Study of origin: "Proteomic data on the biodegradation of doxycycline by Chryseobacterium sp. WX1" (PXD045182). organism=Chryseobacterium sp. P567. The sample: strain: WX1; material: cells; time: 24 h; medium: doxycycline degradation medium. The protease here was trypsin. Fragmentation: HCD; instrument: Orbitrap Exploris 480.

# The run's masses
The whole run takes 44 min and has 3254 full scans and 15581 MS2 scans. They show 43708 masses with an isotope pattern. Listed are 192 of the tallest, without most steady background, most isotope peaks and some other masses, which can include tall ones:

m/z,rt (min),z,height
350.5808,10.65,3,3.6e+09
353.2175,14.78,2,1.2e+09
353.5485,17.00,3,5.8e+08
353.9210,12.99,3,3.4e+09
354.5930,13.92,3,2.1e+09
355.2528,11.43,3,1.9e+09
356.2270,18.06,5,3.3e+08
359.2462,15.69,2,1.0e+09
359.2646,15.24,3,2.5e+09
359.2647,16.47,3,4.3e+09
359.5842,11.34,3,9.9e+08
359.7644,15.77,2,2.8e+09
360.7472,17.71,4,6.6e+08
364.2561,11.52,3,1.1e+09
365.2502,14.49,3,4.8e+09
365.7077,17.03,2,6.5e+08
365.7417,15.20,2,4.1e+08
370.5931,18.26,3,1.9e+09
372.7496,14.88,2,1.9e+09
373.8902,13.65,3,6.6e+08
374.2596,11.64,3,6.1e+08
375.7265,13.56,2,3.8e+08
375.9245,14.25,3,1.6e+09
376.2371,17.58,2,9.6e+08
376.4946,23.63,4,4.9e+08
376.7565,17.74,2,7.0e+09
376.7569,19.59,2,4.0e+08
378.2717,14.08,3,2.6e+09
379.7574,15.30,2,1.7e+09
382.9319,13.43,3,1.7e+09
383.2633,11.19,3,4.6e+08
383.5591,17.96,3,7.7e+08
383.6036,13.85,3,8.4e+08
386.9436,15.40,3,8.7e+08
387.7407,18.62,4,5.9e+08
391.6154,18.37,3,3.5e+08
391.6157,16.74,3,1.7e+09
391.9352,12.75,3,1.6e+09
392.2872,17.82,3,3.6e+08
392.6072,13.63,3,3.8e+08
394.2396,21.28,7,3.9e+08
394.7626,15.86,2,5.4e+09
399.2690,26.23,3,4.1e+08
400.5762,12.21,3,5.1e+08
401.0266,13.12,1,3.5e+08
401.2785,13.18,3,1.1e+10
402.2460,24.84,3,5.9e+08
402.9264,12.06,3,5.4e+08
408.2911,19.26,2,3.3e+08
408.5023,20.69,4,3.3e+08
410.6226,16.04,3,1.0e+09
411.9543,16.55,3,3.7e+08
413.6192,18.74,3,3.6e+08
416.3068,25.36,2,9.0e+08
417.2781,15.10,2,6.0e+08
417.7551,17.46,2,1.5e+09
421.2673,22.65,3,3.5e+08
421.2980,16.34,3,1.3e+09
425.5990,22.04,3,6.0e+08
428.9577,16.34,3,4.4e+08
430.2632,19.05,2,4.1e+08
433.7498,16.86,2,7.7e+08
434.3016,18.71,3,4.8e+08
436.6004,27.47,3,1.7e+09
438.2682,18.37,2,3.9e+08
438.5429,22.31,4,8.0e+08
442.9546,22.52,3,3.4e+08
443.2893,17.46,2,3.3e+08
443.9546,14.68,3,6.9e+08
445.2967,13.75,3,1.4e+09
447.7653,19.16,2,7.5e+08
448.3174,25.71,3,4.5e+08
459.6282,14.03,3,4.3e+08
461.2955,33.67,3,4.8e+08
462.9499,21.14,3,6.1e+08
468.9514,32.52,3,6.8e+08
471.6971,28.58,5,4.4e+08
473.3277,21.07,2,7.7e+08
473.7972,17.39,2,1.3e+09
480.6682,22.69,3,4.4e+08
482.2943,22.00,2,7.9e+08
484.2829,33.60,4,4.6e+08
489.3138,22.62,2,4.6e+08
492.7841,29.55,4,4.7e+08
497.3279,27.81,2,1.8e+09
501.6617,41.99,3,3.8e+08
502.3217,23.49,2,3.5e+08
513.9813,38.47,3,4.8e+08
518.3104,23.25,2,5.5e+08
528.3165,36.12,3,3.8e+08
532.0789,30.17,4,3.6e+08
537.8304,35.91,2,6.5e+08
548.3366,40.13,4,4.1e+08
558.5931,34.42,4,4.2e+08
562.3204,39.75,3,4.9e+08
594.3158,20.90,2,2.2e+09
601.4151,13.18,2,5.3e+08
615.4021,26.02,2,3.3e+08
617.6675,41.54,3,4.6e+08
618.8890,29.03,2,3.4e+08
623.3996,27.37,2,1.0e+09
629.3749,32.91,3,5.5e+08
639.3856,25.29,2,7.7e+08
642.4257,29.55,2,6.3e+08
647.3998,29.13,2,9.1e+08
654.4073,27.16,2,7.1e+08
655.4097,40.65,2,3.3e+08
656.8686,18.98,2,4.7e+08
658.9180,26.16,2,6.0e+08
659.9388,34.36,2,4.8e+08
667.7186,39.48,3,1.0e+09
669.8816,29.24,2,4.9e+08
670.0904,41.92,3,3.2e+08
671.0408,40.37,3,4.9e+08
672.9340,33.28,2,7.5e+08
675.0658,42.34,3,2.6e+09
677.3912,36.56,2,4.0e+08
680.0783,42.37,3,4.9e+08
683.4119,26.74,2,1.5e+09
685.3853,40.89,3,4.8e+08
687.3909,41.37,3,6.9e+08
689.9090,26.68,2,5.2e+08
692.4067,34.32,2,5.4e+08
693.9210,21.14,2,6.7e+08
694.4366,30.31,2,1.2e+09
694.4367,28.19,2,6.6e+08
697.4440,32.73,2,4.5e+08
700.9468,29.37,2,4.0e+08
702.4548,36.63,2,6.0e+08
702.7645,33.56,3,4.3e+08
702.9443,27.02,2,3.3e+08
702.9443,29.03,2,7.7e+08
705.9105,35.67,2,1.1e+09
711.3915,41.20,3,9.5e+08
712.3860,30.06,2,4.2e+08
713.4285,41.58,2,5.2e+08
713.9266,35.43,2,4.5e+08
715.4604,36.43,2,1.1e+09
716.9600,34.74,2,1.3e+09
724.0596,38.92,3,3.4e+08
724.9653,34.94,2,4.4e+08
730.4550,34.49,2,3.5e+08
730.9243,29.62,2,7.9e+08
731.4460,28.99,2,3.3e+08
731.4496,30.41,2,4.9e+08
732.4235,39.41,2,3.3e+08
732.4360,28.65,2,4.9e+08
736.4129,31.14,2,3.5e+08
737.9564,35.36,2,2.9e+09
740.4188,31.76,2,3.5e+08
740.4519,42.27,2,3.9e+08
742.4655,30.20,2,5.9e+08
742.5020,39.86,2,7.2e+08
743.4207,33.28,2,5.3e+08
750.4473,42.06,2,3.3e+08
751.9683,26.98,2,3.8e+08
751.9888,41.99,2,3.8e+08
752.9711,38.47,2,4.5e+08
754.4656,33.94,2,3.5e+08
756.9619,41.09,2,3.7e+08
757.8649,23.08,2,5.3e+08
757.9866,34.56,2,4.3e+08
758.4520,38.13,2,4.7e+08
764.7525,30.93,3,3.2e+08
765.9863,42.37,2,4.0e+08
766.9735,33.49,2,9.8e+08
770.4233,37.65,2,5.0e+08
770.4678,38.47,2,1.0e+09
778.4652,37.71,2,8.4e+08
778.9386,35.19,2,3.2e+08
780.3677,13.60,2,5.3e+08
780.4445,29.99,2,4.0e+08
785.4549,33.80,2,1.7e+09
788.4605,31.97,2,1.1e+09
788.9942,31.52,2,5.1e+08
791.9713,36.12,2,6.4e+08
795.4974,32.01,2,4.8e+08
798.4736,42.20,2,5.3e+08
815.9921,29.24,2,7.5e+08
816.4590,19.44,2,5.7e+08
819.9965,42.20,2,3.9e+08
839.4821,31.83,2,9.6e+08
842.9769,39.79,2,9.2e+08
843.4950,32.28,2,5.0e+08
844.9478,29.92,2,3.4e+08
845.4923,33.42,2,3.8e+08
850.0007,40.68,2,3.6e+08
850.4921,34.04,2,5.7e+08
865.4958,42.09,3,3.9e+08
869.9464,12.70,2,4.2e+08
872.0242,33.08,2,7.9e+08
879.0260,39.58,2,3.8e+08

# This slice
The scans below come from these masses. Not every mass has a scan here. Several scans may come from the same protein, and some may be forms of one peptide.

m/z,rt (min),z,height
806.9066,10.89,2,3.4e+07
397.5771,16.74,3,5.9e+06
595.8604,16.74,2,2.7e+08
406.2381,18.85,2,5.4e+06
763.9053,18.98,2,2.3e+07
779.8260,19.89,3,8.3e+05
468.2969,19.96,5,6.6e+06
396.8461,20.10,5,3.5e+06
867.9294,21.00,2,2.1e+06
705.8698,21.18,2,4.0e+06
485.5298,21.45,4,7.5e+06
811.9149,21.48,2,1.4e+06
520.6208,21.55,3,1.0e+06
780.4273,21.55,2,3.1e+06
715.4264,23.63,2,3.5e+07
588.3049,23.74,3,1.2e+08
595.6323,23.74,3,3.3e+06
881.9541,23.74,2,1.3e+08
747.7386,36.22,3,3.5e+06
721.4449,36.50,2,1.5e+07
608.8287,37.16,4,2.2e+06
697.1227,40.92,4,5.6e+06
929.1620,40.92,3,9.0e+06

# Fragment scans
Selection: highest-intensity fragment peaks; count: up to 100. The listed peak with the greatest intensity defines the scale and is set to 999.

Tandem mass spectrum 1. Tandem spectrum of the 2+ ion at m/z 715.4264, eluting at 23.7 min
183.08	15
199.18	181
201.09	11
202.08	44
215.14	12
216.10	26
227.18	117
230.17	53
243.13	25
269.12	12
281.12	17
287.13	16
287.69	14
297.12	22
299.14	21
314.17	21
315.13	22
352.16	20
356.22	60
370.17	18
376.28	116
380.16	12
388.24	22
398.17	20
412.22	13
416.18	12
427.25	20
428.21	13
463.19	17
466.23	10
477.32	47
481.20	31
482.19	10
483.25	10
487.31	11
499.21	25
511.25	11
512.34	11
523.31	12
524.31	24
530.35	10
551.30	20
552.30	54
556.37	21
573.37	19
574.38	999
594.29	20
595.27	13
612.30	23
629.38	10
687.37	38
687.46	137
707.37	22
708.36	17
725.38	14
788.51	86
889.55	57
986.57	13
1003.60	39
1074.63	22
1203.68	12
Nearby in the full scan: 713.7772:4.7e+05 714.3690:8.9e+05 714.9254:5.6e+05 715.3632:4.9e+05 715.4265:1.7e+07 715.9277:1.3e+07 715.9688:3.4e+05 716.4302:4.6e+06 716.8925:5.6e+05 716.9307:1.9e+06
Fragment assignments: 376.28 y(1), 477.32 y(2), 574.38 y(3), 687.46 y(4), 788.51 y(5), 889.55 y(6), 1003.60 y(7), 1074.63 y(8), 1203.68 y(9), 227.18 b(2), 356.22 b(3), 427.25 b(4), 556.37 y(3)-H2O, 986.57 y(7)-NH3, 725.38 b(7)-H2O, 199.18 a(2), 183.08 int(EA-H2O), 201.09 int(EA), 215.14 int(TI), 216.10 int(NT), 243.13 int(IE), 269.12 int(ANT-H2O), 287.13 int(ANT), 297.12 int(EAN-H2O), 314.17 int(IEA), 315.13 int(EAN), 416.18 int(EANT), 428.21 int(IEAN), 230.17 cleaved tag
Best candidate: LIEANTTIPTK[TMT6plex] - 99%

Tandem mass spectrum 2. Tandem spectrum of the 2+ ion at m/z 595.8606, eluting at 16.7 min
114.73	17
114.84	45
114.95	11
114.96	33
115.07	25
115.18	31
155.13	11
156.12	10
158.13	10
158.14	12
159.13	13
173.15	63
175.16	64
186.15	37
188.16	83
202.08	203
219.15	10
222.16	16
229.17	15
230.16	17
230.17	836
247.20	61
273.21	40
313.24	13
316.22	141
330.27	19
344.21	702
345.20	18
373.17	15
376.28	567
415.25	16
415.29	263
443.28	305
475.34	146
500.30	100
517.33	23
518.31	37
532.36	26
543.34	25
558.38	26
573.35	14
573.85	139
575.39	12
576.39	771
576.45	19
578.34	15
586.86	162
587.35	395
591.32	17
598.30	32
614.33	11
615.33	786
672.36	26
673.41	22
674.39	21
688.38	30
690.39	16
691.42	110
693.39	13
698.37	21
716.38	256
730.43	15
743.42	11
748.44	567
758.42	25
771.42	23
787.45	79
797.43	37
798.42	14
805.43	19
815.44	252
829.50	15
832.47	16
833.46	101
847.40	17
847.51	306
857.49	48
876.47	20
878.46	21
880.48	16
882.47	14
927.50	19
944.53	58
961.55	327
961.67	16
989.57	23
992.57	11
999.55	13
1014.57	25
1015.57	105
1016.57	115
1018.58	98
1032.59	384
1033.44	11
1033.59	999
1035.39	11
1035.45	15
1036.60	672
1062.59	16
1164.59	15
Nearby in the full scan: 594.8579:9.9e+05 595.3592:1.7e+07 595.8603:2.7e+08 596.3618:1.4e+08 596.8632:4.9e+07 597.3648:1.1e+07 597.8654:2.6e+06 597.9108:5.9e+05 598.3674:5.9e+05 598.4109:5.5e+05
Fragment assignments: 376.28 y(1), 475.34 y(2), 576.39 y(3), 691.42 y(4), 748.44 y(5), 847.51 y(6), 344.21 b(1), 443.28 b(2), 500.30 b(3), 615.33 b(4), 716.38 b(5), 815.44 b(6), 558.38 y(3)-H2O, 673.41 y(4)-H2O, 674.39 y(4)-NH3, 730.43 y(5)-H2O, 829.50 y(6)-H2O, 415.25 y(6)-H2O 2+, 598.30 b(4)-NH3, 698.37 b(5)-H2O, 797.43 b(6)-H2O, 798.42 b(6)-NH3, 316.22 a(1), 415.29 a(2), 688.38 a(5), 787.45 a(6), 586.86 p-H2O 2+, 587.35 p-NH3 2+, 373.17 int(VGDT), 230.17 cleaved tag
Best candidate: [TMT6plex]-NVGDTVK[TMT6plex] - 99%

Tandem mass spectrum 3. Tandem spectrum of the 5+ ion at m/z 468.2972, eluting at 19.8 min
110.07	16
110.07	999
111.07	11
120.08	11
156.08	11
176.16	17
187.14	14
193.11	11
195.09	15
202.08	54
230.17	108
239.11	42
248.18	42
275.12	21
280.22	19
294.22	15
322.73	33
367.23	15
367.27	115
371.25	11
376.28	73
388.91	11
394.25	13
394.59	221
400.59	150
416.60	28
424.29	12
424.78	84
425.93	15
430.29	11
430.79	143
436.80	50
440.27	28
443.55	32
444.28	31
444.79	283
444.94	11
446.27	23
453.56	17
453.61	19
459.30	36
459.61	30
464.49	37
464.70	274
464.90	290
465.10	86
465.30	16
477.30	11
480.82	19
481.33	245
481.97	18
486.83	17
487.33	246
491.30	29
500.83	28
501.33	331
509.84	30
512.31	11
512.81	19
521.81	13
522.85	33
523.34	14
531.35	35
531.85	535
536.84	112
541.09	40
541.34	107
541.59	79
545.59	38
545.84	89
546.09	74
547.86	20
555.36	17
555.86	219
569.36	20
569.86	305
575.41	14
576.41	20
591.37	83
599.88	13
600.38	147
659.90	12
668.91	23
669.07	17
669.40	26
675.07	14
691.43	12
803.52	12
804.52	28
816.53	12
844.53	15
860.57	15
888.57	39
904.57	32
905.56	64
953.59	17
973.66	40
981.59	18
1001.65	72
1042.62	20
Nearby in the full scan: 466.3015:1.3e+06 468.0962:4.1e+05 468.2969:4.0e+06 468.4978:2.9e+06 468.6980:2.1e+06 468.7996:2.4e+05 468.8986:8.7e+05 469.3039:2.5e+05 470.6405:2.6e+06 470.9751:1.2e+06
Fragment assignments: 376.28 y(1), 367.27 y(2) 2+, 424.78 y(3) 2+, 481.33 y(4) 2+, 531.85 y(5) 2+, 600.38 y(6) 2+, 400.59 y(6) 3+, 668.91 y(7) 2+, 446.27 y(7) 3+, 294.22 b(1) 2+, 322.73 b(2) 2+, 371.25 b(3) 2+, 888.57 b(4), 444.79 b(4) 2+, 1001.65 b(5), 501.33 b(5) 2+, 569.86 b(6) 2+, 425.93 b(7) 3+, 459.61 b(8) 3+, 522.85 y(5)-H2O 2+, 523.34 y(5)-NH3 2+, 591.37 y(6)-H2O 2+, 659.90 y(7)-H2O 2+, 860.57 a(4), 973.66 a(5), 464.70 p-H2O 5+, 464.90 p-NH3 5+, 239.11 int(HT), 275.12 int(HH), 110.07 immonium H, 120.08 immonium F, 230.17 cleaved tag, 465.10 p-NH3 5+ isotope, 465.30 p-NH3 5+ 2nd isotope
Best candidate: [TMT6plex]-K[TMT6plex]GPFIHHTLDK[TMT6plex]K[TMT6plex] - 99%

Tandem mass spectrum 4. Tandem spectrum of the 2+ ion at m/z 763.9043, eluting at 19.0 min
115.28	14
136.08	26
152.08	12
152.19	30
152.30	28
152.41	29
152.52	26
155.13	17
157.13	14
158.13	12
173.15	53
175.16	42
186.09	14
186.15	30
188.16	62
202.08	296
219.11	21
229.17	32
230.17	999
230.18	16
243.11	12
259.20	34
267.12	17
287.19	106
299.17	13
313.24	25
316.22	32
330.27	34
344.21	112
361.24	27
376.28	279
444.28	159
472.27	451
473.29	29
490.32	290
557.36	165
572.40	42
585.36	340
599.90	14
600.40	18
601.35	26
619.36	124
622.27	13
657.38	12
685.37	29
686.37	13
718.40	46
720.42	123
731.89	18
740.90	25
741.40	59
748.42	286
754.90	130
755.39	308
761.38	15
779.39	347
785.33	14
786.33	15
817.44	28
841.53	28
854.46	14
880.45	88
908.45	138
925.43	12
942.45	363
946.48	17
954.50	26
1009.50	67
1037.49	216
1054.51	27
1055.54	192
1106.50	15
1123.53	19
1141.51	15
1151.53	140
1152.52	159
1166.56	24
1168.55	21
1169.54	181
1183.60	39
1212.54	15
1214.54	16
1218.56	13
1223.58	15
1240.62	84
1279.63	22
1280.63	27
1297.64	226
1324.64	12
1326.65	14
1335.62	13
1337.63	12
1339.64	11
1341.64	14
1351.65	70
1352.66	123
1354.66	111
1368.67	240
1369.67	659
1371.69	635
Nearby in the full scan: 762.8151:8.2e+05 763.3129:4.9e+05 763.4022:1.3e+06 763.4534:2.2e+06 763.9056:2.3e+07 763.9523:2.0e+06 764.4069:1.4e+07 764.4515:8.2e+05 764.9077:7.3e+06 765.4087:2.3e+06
Fragment assignments: 376.28 y(1), 490.32 y(2), 619.36 y(3), 779.39 y(4), 942.45 y(5), 1055.54 y(6), 1183.60 y(7), 1240.62 y(8), 287.19 b(1), 344.21 b(2), 472.27 b(3), 585.36 b(4), 748.42 b(5), 908.45 b(6), 1037.49 b(7), 1151.53 b(8), 601.35 y(3)-H2O, 761.38 y(4)-H2O, 925.43 y(5)-NH3, 1166.56 y(7)-NH3, 259.20 a(1), 316.22 a(2), 444.28 a(3), 557.36 a(4), 720.42 a(5), 880.45 a(6), 1009.50 a(7), 754.90 p-H2O 2+, 755.39 p-NH3 2+, 186.09 int(GQ), 299.17 int(GQL), 136.08 immonium Y, 230.17 cleaved tag
Best candidate: [TMT6plex]-GGQLYC[Carbamidomethyl]ENK[TMT6plex] - 99%

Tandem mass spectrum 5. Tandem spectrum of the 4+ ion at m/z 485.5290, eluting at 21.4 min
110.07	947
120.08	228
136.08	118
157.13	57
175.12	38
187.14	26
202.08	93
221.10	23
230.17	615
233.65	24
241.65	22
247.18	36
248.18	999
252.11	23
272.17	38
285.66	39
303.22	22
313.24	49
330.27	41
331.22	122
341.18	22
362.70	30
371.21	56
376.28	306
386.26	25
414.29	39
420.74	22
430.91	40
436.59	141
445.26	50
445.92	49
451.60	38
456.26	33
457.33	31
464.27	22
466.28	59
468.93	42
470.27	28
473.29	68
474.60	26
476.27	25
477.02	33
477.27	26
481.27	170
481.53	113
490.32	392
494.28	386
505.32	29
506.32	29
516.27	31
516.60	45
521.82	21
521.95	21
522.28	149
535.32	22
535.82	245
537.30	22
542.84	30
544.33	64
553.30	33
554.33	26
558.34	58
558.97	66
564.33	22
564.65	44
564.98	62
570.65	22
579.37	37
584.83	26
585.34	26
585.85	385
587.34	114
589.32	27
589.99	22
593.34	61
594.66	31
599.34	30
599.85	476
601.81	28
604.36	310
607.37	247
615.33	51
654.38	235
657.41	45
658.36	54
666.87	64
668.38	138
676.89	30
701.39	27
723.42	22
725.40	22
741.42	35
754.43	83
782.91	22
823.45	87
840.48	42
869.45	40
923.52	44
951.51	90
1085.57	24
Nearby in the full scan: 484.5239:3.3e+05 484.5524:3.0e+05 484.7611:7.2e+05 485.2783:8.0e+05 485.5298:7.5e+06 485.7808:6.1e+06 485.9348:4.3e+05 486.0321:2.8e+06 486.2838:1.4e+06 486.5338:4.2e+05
Fragment assignments: no assignments
Best candidate: no reliable match

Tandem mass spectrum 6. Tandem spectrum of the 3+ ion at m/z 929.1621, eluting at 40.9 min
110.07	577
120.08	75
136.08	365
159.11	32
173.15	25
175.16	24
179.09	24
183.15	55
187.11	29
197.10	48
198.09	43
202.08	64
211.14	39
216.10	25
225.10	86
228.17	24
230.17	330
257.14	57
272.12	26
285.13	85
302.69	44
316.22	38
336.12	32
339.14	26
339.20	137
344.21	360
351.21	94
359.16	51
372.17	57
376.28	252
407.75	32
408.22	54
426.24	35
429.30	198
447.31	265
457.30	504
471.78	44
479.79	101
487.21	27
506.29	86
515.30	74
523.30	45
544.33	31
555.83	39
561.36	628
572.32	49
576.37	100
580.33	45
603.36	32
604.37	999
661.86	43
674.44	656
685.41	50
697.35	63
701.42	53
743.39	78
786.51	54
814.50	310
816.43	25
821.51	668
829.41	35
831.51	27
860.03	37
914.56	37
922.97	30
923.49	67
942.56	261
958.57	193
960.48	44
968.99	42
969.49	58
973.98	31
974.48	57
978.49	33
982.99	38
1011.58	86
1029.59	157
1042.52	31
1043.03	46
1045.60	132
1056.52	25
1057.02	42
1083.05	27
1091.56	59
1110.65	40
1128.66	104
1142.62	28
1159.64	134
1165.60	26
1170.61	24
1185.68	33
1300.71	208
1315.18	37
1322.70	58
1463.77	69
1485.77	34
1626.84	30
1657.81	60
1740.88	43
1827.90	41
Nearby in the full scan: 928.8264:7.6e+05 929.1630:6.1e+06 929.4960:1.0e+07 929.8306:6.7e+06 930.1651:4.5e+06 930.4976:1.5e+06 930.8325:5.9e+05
Fragment assignments: 376.28 y(1), 447.31 y(2), 561.36 y(3), 674.44 y(4), 821.51 y(5), 958.57 y(6), 479.79 y(6) 2+, 1045.60 y(7), 523.30 y(7) 2+, 1159.64 y(8), 580.33 y(8) 2+, 1322.70 y(9), 661.86 y(9) 2+, 1485.77 y(10), 743.39 y(10) 2+, 1657.81 y(12), 829.41 y(12) 2+, 1043.03 y(16) 2+, 1091.56 y(17) 2+, 344.21 b(1), 457.30 b(2), 604.37 b(3), 701.42 b(4), 814.50 b(5), 942.56 b(6), 1029.59 b(7), 1128.66 b(8), 1185.68 b(9), 1300.71 b(10), 1463.77 b(11), 1626.84 b(12), 1740.88 b(13), 1827.90 b(14), 982.99 b(15) 2+, 1056.52 b(16) 2+, 544.33 y(3)-NH3, 1142.62 y(8)-NH3, 1083.05 y(17)-NH3 2+, 1011.58 b(7)-H2O, 1110.65 b(8)-H2O, 973.98 b(15)-H2O 2+, 974.48 b(15)-NH3 2+, 316.22 a(1), 429.30 a(2), 576.37 a(3), 786.51 a(5), 914.56 a(6), 923.49 p-NH3 3+, 159.11 int(SV-CO), 183.15 int(PL-CO), 187.11 int(SV), 197.10 int(SH-CO), 198.09 int(QS-H2O), 211.14 int(PL), 216.10 int(QS), 225.10 int(SH), 257.14 int(HF-CO), 272.12 int(VGD), 285.13 int(HF), 336.12 int(GDY), 339.14 int(NSH), 339.20 int(PLQ), 359.16 int(SVGD), 372.17 int(SHF), 426.24 int(PLQS), 110.07 immonium H, 120.08 immonium F, 136.08 immonium Y, 230.17 cleaved tag, 1057.02 b(16) 2+ isotope
Best candidate: [TMT6plex]-NIFPLQSVGDYYNSHFINAK[TMT6plex] - 99%

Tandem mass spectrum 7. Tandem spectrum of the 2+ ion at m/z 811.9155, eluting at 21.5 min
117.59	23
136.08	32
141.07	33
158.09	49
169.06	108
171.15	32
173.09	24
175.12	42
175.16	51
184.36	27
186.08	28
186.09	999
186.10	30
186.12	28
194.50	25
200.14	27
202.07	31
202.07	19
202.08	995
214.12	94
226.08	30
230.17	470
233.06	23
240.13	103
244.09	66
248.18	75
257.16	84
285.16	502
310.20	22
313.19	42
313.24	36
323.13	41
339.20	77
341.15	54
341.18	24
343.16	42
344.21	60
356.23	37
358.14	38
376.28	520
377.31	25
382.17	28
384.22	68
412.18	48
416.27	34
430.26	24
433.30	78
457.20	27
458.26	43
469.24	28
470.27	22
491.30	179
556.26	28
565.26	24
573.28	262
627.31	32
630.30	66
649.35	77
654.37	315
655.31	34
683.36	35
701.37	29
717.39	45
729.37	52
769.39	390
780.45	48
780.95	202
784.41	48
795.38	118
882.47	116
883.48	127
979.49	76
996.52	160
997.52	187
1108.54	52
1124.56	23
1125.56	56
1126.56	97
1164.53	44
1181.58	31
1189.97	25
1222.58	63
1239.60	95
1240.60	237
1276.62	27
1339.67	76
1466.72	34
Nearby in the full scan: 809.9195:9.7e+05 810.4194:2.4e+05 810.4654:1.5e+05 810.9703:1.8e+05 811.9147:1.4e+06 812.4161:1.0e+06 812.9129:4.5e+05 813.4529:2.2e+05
Fragment assignments: 376.28 y(1), 491.30 y(2), 654.37 y(3), 769.39 y(4), 882.47 y(5), 996.52 y(6), 1125.56 y(7), 1239.60 y(8), 186.09 b(2), 285.16 b(3), 384.22 b(4), 627.31 b(6), 979.49 y(6)-NH3, 1108.54 y(7)-NH3, 1222.58 y(8)-NH3, 169.06 b(2)-NH3, 158.09 a(2), 257.16 a(3), 356.23 a(4), 186.12 int(NV-CO), 214.12 int(NV), 226.08 int(NE-H2O), 244.09 int(NE), 313.19 int(NVV), 343.16 int(VNE), 358.14 int(NEN), 457.20 int(VNEN), 136.08 immonium Y, 230.17 cleaved tag, 883.48 y(5) isotope, 997.52 y(6) isotope
Best candidate: ANVVNENIDYDK[TMT6plex] - 99%

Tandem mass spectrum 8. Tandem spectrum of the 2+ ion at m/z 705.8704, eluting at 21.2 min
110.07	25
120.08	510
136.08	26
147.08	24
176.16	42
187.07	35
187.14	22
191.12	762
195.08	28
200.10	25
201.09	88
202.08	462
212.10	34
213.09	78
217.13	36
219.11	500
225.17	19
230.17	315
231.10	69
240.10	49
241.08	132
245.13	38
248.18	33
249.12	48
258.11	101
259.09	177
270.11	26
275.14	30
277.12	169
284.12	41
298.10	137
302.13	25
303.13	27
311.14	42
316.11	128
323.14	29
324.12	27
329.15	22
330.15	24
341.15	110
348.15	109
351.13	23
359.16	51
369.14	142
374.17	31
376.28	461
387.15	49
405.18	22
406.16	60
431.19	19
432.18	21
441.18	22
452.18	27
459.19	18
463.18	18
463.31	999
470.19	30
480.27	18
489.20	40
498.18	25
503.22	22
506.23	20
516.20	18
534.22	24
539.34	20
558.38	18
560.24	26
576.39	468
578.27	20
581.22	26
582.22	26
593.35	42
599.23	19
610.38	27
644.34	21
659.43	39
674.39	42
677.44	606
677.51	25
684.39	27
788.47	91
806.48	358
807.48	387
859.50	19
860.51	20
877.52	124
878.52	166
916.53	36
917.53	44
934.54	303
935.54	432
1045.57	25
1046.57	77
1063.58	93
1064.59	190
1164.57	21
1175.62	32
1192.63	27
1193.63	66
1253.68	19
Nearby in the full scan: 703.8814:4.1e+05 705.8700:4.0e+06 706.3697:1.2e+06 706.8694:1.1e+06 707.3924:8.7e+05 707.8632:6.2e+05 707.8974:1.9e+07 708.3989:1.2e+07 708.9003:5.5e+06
Fragment assignments: 376.28 y(1), 463.31 y(2), 576.39 y(3), 677.44 y(4), 806.48 y(5), 877.52 y(6), 934.54 y(7), 1063.58 y(8), 1192.63 y(9), 219.11 b(2), 348.15 b(3), 534.22 b(5), 558.38 y(3)-H2O, 659.43 y(4)-H2O, 788.47 y(5)-H2O, 859.50 y(6)-H2O, 916.53 y(7)-H2O, 1045.57 y(8)-H2O, 330.15 b(3)-H2O, 459.19 b(4)-H2O, 191.12 a(2), 506.23 a(5), 187.07 int(EG), 201.09 int(AE), 213.09 int(ET-H2O), 231.10 int(ET), 240.10 int(EGA-H2O), 241.08 int(EE-H2O), 249.12 int(FE-CO), 258.11 int(EGA), 259.09 int(EE), 277.12 int(FE), 284.12 int(AET-H2O), 298.10 int(EEG-H2O), 302.13 int(AET), 316.11 int(EEG), 359.16 int(GAET), 387.15 int(EEGA), 406.16 int(FEE), 463.18 int(FEEG), 120.08 immonium F, 230.17 cleaved tag, 860.51 y(6)-H2O isotope
Best candidate: AFEEGAETLSK[TMT6plex] - 99%

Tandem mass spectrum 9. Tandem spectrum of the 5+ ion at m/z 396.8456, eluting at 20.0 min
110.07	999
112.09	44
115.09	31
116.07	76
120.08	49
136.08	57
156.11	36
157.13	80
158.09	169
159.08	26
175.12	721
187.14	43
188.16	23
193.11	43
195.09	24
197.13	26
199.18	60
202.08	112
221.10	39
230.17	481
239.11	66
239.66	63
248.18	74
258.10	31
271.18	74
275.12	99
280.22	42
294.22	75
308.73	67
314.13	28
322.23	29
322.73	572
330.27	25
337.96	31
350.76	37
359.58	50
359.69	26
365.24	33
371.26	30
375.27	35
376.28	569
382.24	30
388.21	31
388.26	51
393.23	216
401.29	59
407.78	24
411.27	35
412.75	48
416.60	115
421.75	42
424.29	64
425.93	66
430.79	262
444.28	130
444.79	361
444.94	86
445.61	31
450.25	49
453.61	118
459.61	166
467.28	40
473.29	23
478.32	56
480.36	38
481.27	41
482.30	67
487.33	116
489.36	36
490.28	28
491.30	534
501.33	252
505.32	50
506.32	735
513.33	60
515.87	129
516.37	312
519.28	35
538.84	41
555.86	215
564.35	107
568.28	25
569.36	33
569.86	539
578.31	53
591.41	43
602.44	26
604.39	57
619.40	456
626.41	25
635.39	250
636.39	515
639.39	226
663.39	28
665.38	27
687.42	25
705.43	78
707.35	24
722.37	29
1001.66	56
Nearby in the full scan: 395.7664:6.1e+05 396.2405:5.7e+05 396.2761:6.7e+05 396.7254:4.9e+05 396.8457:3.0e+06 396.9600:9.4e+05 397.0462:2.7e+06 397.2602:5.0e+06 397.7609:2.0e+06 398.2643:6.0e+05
Against scan 3, the neutral mass is about 357.26 Da lighter. Shared peaks include that scan's b(3) 2+, b(4) 2+, b(5), b(5) 2+, b(6) 2+, b(7) 3+, b(8) 3+ and y(1). Shifted by that mass, divided by the ion's charge: scan 3's y(6) 2+ to 421.75 (y(5) 2+ here), y(7) 2+ to 490.28 (y(6) 2+ here).
Fragment assignments: 376.28 y(1), 491.30 y(2), 604.39 y(3), 705.43 y(4), 421.75 y(5) 2+, 490.28 y(6) 2+, 294.22 b(1) 2+, 322.73 b(2) 2+, 371.26 b(3) 2+, 444.79 b(4) 2+, 1001.66 b(5), 501.33 b(5) 2+, 569.86 b(6) 2+, 425.93 b(7) 3+, 459.61 b(8) 3+, 473.29 y(2)-H2O, 687.42 y(4)-H2O, 412.75 y(5)-H2O 2+, 481.27 y(6)-H2O 2+, 388.21 int(IHH), 110.07 immonium H, 120.08 immonium F, 230.17 cleaved tag
Best candidate: [TMT6plex]-K[TMT6plex]GPFIHHTLDK[TMT6plex] - 99%

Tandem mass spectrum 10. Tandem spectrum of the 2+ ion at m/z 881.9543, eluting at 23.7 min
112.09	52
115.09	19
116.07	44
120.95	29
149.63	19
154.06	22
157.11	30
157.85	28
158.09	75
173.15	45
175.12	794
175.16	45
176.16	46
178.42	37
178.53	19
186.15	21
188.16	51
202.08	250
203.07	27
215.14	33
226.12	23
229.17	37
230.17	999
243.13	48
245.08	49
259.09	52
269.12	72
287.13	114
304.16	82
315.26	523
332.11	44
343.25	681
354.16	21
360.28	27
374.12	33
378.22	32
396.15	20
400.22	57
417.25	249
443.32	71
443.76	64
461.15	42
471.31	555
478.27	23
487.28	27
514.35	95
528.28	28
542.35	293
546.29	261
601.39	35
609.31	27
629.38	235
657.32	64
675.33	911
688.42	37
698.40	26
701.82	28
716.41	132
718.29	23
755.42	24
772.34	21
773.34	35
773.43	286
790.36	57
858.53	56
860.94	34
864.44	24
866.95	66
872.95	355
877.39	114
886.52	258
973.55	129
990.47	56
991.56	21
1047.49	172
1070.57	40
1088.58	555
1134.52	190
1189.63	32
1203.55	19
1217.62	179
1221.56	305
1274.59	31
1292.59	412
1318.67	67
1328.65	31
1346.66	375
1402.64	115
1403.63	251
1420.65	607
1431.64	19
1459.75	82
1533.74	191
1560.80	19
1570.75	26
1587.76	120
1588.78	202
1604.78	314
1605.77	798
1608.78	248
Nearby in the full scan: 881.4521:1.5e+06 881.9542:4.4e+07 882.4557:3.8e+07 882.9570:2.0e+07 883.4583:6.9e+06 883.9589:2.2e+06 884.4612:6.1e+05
Fragment assignments: 175.12 y(1), 304.16 y(2), 417.25 y(3), 546.29 y(4), 675.33 y(5), 790.36 y(6), 877.39 y(7), 990.47 y(8), 1047.49 y(9), 1134.52 y(10), 1221.56 y(11), 1292.59 y(12), 1420.65 y(13), 343.25 b(1), 471.31 b(2), 542.35 b(3), 629.38 b(4), 716.41 b(5), 773.43 b(6), 886.52 b(7), 973.55 b(8), 1088.58 b(9), 1217.62 b(10), 1346.66 b(11), 1459.75 b(12), 1588.78 b(13), 157.11 y(1)-H2O, 158.09 y(1)-NH3, 287.13 y(2)-NH3, 400.22 y(3)-NH3, 528.28 y(4)-H2O, 657.32 y(5)-H2O, 772.34 y(6)-H2O, 773.34 y(6)-NH3, 1203.55 y(11)-H2O, 1274.59 y(12)-H2O, 1402.64 y(13)-H2O, 1403.63 y(13)-NH3, 701.82 y(13)-H2O 2+, 698.40 b(5)-H2O, 755.42 b(6)-H2O, 1070.57 b(9)-H2O, 1328.65 b(11)-H2O, 315.26 a(1), 443.32 a(2), 514.35 a(3), 601.39 a(4), 688.42 a(5), 858.53 a(7), 1189.63 a(10), 1318.67 a(11), 1560.80 a(13), 872.95 p-H2O 2+, 203.07 int(SD), 215.14 int(EI-CO), 243.13 int(EI), 245.08 int(DE), 259.09 int(EE), 332.11 int(SDE), 374.12 int(DEE), 461.15 int(SDEE), 112.09 immonium R-NH3, 230.17 cleaved tag
Best candidate: [TMT6plex]-IQASSGLSDEEIER - 99%

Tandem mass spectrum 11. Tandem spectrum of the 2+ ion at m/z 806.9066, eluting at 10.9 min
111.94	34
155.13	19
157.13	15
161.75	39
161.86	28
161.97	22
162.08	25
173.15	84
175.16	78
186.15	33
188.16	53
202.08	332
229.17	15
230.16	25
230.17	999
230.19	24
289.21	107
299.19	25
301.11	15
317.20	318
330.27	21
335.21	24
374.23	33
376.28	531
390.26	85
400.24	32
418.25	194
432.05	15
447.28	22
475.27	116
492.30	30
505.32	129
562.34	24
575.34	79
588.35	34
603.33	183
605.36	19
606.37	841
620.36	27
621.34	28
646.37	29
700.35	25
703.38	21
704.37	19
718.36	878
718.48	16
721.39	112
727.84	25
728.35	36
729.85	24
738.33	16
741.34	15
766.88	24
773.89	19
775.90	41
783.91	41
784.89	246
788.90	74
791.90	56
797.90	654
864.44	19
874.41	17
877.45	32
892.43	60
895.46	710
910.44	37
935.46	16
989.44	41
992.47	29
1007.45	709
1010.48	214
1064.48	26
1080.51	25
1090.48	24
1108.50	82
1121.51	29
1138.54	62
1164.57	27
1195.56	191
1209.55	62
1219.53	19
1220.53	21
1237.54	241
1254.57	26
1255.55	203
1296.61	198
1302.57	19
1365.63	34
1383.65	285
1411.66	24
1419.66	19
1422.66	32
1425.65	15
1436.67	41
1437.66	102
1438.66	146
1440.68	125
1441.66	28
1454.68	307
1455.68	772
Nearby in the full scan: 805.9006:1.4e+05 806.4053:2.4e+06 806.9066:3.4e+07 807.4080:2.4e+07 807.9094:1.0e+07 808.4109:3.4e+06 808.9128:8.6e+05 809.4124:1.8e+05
Fragment assignments: 376.28 y(1), 505.32 y(2), 606.37 y(3), 721.39 y(4), 895.46 y(6), 1010.48 y(7), 1138.54 y(8), 1195.56 y(9), 1296.61 y(10), 317.20 b(1), 418.25 b(2), 475.27 b(3), 603.33 b(4), 718.36 b(5), 892.43 b(7), 1007.45 b(8), 1108.50 b(9), 1237.54 b(10), 588.35 y(3)-H2O, 703.38 y(4)-H2O, 704.37 y(4)-NH3, 877.45 y(6)-H2O, 992.47 y(7)-H2O, 400.24 b(2)-H2O, 700.35 b(5)-H2O, 874.41 b(7)-H2O, 989.44 b(8)-H2O, 1090.48 b(9)-H2O, 1219.53 b(10)-H2O, 289.21 a(1), 390.26 a(2), 447.28 a(3), 575.34 a(4), 1080.51 a(9), 1209.55 a(10), 797.90 p-H2O 2+, 301.11 int(GQD), 230.17 cleaved tag, 1220.53 b(10)-H2O isotope
Best candidate: [TMT6plex]-STGQDSSDTEK[TMT6plex] - 99%

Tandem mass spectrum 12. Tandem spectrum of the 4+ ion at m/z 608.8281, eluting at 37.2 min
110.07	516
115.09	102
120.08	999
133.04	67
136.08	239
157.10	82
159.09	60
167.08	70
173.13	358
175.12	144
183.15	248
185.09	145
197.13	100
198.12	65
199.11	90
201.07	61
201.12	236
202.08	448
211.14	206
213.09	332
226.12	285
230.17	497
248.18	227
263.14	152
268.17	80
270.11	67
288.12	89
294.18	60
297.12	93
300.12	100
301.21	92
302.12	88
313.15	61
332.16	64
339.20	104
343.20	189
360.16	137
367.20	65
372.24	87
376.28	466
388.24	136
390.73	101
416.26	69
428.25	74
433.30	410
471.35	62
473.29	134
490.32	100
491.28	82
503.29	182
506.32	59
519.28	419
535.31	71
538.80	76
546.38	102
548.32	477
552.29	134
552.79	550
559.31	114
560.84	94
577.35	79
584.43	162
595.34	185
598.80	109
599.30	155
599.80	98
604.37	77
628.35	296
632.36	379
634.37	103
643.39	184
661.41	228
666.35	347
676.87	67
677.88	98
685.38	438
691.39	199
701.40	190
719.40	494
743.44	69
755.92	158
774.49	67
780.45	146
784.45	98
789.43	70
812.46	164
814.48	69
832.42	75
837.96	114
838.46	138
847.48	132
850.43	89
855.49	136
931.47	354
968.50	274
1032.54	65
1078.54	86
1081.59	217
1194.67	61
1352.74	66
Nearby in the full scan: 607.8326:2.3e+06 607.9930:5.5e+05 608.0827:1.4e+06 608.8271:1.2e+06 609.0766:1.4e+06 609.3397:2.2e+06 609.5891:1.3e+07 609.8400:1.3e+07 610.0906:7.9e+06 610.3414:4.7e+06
Fragment assignments: 376.28 y(1), 433.30 y(2), 548.32 y(3), 685.38 y(4), 343.20 y(4) 2+, 784.45 y(5), 855.49 y(6), 428.25 y(6) 2+, 535.31 y(8) 2+, 628.35 y(10) 2+, 677.88 y(11) 2+, 301.21 b(1), 388.24 b(2), 519.28 b(3), 632.36 b(4), 719.40 b(5), 931.47 b(7), 1078.54 b(8), 838.46 y(6)-NH3, 491.28 a(3), 604.37 a(4), 270.11 int(GQ[Deamidated]T-H2O), 288.12 int(GQ[Deamidated]T), 300.12 int(SPD), 332.16 int(SMI), 360.16 int(PDF), 110.07 immonium H, 120.08 immonium F, 230.17 cleaved tag
Best candidate: [TMT6plex]-ASMISPDFVGQ[Deamidated]TIAVHN[Deamidated]GK[TMT6plex] - 95%

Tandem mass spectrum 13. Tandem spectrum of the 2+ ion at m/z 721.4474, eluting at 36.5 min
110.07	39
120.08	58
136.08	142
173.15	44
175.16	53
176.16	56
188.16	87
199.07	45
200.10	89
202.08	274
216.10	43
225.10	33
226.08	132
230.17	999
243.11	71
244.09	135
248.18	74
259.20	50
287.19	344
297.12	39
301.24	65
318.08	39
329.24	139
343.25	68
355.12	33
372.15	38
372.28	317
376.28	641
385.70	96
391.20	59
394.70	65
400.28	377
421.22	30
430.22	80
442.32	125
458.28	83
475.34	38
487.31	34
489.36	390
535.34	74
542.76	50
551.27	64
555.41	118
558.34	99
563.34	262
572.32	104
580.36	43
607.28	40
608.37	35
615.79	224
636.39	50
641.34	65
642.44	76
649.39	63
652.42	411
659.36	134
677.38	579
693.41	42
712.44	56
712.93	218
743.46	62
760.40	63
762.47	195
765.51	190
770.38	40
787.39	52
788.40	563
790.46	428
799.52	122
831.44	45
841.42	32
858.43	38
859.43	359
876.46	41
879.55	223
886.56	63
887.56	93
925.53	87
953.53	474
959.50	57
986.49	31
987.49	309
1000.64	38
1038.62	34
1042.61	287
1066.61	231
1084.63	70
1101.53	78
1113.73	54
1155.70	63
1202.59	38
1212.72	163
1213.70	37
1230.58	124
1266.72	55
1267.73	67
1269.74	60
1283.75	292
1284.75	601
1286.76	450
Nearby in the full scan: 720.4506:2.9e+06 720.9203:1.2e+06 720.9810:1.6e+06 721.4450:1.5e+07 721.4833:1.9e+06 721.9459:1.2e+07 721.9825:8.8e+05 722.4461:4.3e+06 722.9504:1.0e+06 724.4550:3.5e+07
Fragment assignments: 376.28 y(1), 489.36 y(2), 652.42 y(3), 765.51 y(4), 879.55 y(5), 1042.61 y(6), 1155.70 y(7), 287.19 b(1), 400.28 b(2), 563.34 b(3), 677.38 b(4), 790.46 b(5), 953.53 b(6), 1066.61 b(7), 259.20 a(1), 372.28 a(2), 535.34 a(3), 649.39 a(4), 762.47 a(5), 925.53 a(6), 1038.62 a(7), 712.44 p-H2O 2+, 712.93 p-NH3 2+, 391.20 int(IYN), 136.08 immonium Y, 230.17 cleaved tag
Best candidate: [TMT6plex]-GIYNLYLK[TMT6plex] - 99%

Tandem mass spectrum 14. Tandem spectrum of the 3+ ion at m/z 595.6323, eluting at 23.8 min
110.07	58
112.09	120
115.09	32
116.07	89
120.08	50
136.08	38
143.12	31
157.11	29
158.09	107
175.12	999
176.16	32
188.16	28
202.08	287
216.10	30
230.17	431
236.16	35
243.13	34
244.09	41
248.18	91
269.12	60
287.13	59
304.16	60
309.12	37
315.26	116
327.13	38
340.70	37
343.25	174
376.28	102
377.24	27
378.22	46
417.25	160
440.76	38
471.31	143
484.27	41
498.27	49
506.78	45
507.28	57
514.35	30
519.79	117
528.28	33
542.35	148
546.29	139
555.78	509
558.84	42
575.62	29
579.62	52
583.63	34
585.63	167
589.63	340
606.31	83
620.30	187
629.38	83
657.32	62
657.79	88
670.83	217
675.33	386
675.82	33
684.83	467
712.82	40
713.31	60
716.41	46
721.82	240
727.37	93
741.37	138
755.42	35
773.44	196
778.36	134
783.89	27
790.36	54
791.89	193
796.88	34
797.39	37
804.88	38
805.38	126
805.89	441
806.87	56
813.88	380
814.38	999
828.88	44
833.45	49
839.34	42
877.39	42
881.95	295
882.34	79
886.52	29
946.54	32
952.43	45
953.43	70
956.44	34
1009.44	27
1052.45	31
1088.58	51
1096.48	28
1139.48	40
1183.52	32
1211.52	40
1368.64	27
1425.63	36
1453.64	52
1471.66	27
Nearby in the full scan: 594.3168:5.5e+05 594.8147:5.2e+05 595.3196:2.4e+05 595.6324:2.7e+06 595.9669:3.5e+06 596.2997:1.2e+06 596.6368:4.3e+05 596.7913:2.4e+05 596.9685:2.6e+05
Compared with scan 10, the neutral mass is about 21.98 Da heavier. The peaks in common include that scan's b(5), b(6), b(7), y(1), y(2), y(3), y(4) and y(5). Moved by the same mass: that scan's b(11) to 1368.64.
Fragment assignments: 175.12 y(1), 304.16 y(2), 417.25 y(3), 546.29 y(4), 675.33 y(5), 657.79 y(12) 2+, 721.82 y(13) 2+, 343.25 b(1), 471.31 b(2), 542.35 b(3), 629.38 b(4), 716.41 b(5), 773.44 b(6), 886.52 b(7), 1368.64 b(11), 157.11 y(1)-H2O, 158.09 y(1)-NH3, 287.13 y(2)-NH3, 528.28 y(4)-H2O, 657.32 y(5)-H2O, 882.34 y(7)-NH3, 1052.45 y(9)-NH3, 1139.48 y(10)-NH3, 712.82 y(13)-H2O 2+, 713.31 y(13)-NH3 2+, 755.42 b(6)-H2O, 315.26 a(1), 514.35 a(3), 589.63 p-H2O 3+, 112.09 immonium R-NH3, 230.17 cleaved tag
Best candidate: [TMT6plex]-IQASSGLSDEEIER plus a sodium ion in place of a proton (+21.982 Da), site not determined - 90%

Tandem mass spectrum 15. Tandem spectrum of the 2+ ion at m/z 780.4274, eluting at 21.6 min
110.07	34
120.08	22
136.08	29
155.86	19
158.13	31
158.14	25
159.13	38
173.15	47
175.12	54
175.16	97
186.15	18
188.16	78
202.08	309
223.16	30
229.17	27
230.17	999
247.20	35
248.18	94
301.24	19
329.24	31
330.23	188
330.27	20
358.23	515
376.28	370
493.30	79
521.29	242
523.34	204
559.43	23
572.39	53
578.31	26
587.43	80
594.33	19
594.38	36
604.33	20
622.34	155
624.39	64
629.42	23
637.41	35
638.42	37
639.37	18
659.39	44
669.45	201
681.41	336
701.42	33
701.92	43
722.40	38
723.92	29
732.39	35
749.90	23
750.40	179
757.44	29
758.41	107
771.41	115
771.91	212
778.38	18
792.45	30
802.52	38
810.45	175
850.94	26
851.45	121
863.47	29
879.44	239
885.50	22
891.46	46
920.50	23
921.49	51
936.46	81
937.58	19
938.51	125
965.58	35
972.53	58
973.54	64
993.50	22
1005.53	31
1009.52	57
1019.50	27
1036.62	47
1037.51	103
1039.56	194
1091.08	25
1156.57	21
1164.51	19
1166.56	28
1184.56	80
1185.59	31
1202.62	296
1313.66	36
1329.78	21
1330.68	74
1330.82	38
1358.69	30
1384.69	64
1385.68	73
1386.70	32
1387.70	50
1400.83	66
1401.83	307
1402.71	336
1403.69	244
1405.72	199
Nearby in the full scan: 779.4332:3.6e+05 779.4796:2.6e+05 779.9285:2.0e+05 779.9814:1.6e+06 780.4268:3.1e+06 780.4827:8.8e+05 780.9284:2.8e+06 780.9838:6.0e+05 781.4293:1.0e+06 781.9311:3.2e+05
Fragment assignments: 376.28 y(1), 523.34 y(2), 624.39 y(3), 681.41 y(4), 810.45 y(5), 938.51 y(6), 1039.56 y(7), 1202.62 y(8), 358.23 b(1), 521.29 b(2), 622.34 b(3), 750.40 b(4), 879.44 b(5), 936.46 b(6), 1037.51 b(7), 792.45 y(5)-H2O, 920.50 y(6)-H2O, 921.49 y(6)-NH3, 1185.59 y(8)-NH3, 604.33 b(3)-H2O, 732.39 b(4)-H2O, 1019.50 b(7)-H2O, 1166.56 b(8)-H2O, 330.23 a(1), 493.30 a(2), 722.40 a(4), 851.45 a(5), 1009.52 a(7), 771.91 p-NH3 2+, 120.08 immonium F, 136.08 immonium Y, 230.17 cleaved tag
Best candidate: [TMT6plex]-QYTQEGTFK[TMT6plex] - 99%

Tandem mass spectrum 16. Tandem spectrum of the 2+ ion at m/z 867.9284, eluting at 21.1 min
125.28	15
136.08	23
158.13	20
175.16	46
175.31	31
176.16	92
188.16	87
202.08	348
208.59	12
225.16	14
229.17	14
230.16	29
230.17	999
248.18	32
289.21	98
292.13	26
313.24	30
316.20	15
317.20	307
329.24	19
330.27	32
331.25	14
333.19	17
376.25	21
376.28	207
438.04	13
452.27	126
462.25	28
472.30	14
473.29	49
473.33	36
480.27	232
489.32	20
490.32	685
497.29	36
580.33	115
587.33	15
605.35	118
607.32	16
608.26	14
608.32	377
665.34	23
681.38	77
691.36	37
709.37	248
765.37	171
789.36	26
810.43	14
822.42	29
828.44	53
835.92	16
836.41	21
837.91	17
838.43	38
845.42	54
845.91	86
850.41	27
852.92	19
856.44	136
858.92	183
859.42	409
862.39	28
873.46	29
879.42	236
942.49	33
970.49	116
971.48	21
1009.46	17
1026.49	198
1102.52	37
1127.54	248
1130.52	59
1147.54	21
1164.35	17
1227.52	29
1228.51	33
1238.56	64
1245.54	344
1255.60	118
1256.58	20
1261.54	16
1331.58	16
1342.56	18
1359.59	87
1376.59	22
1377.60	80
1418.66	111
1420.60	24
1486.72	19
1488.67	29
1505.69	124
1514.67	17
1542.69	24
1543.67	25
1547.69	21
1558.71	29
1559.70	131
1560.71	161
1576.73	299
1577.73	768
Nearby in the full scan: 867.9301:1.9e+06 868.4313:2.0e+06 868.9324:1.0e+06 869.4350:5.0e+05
Fragment assignments: 376.28 y(1), 490.32 y(2), 605.35 y(3), 765.37 y(4), 879.42 y(5), 1026.49 y(6), 1127.54 y(7), 1255.60 y(8), 1418.66 y(9), 317.20 b(1), 480.27 b(2), 608.32 b(3), 709.37 b(4), 856.44 b(5), 970.49 b(6), 1130.52 b(7), 1245.54 b(8), 1359.59 b(9), 472.30 y(2)-H2O, 473.29 y(2)-NH3, 587.33 y(3)-H2O, 862.39 y(5)-NH3, 1009.46 y(6)-NH3, 1238.56 y(8)-NH3, 462.25 b(2)-H2O, 691.36 b(4)-H2O, 838.43 b(5)-H2O, 1227.52 b(8)-H2O, 1228.51 b(8)-NH3, 1342.56 b(9)-NH3, 289.21 a(1), 452.27 a(2), 580.33 a(3), 681.38 a(4), 828.44 a(5), 942.49 a(6), 1102.52 a(7), 858.92 p-H2O 2+, 859.42 p-NH3 2+, 292.13 int(YQ), 136.08 immonium Y, 230.17 cleaved tag
Best candidate: [TMT6plex]-SYQTFNC[Carbamidomethyl]DNK[TMT6plex] - 99%

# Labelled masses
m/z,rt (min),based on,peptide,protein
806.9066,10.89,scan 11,[TMT6plex]-STGQDSSDTEK[TMT6plex],a variant or close relative of DUF255 domain-containing protein (A0A411DIR9)
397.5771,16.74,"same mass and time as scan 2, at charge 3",[TMT6plex]-NVGDTVK[TMT6plex],Dihydrolipoamide acetyltransferase component of pyruvate dehydrogenase complex (A0A411DTF4)
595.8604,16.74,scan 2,[TMT6plex]-NVGDTVK[TMT6plex],Dihydrolipoamide acetyltransferase component of pyruvate dehydrogenase complex (A0A411DTF4)
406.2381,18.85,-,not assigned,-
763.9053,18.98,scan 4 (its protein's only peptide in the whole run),[TMT6plex]-GGQLYC[Carbamidomethyl]ENK[TMT6plex],Isomerase (A0A0N1KTL1) (rests on one peptide)
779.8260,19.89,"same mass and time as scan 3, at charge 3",[TMT6plex]-K[TMT6plex]GPFIHHTLDK[TMT6plex]K[TMT6plex],rpsS
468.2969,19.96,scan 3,[TMT6plex]-K[TMT6plex]GPFIHHTLDK[TMT6plex]K[TMT6plex],rpsS
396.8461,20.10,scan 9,[TMT6plex]-K[TMT6plex]GPFIHHTLDK[TMT6plex],rpsS
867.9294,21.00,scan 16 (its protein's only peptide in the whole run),[TMT6plex]-SYQTFNC[Carbamidomethyl]DNK[TMT6plex],Uncharacterized protein (A0A411DQD6) (rests on one peptide)
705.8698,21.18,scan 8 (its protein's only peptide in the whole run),AFEEGAETLSK[TMT6plex],TraR/DksA family transcriptional regulator (A0A1Z3W5J0) (rests on one peptide)
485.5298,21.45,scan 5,not assigned,-
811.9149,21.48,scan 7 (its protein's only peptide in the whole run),ANVVNENIDYDK[TMT6plex],"Phospholipase C, phosphocholine-specific (A0A411DHY5) (rests on one peptide)"
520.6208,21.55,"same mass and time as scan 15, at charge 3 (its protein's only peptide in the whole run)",[TMT6plex]-QYTQEGTFK[TMT6plex],"1,4-alpha-glucan branching protein (A0A411DJ89) (rests on one peptide)"
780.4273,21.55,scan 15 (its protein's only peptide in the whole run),[TMT6plex]-QYTQEGTFK[TMT6plex],"1,4-alpha-glucan branching protein (A0A411DJ89) (rests on one peptide)"
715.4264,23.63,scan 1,LIEANTTIPTK[TMT6plex],dnaK
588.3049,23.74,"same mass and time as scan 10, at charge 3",[TMT6plex]-IQASSGLSDEEIER,dnaK
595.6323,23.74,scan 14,[TMT6plex]-IQASSGLSDEEIER with a sodium ion in place of a proton (+21.982 Da) (unlocalised),dnaK
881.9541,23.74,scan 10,[TMT6plex]-IQASSGLSDEEIER,dnaK
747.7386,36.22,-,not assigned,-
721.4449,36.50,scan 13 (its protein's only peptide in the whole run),[TMT6plex]-GIYNLYLK[TMT6plex],Crp/Fnr family transcriptional regulator (A0A411DLL7) (rests on one peptide)
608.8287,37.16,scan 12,[TMT6plex]-ASMISPDFVGQ[Deamidated]TIAVHN[Deamidated]GK[TMT6plex],rpsS
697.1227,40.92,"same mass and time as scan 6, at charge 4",[TMT6plex]-NIFPLQSVGDYYNSHFINAK[TMT6plex],DUF255 domain-containing protein (A0A411DIR9)
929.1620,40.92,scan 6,[TMT6plex]-NIFPLQSVGDYYNSHFINAK[TMT6plex],DUF255 domain-containing protein (A0A411DIR9)

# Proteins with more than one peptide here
- Scans 1, 10 and 14: 2 peptides of Chaperone protein DnaK (dnaK, A0A0N0ZVN3, Chryseobacterium indologenes). These scans cover residues 405-415 and 495-508 of its 633 residues.
- Scans 3, 9 and 12: 3 peptides of Small ribosomal subunit protein uS19 (rpsS, A0A0N0IVC5, Chryseobacterium indologenes). These scans cover residues 7-18 and 37-55 of its 92 residues.
- Scans 6 and 11: 2 peptides of DUF255 domain-containing protein (EU348_03420, A0A411DIR9, Chryseobacterium indologenes) or of its close relatives.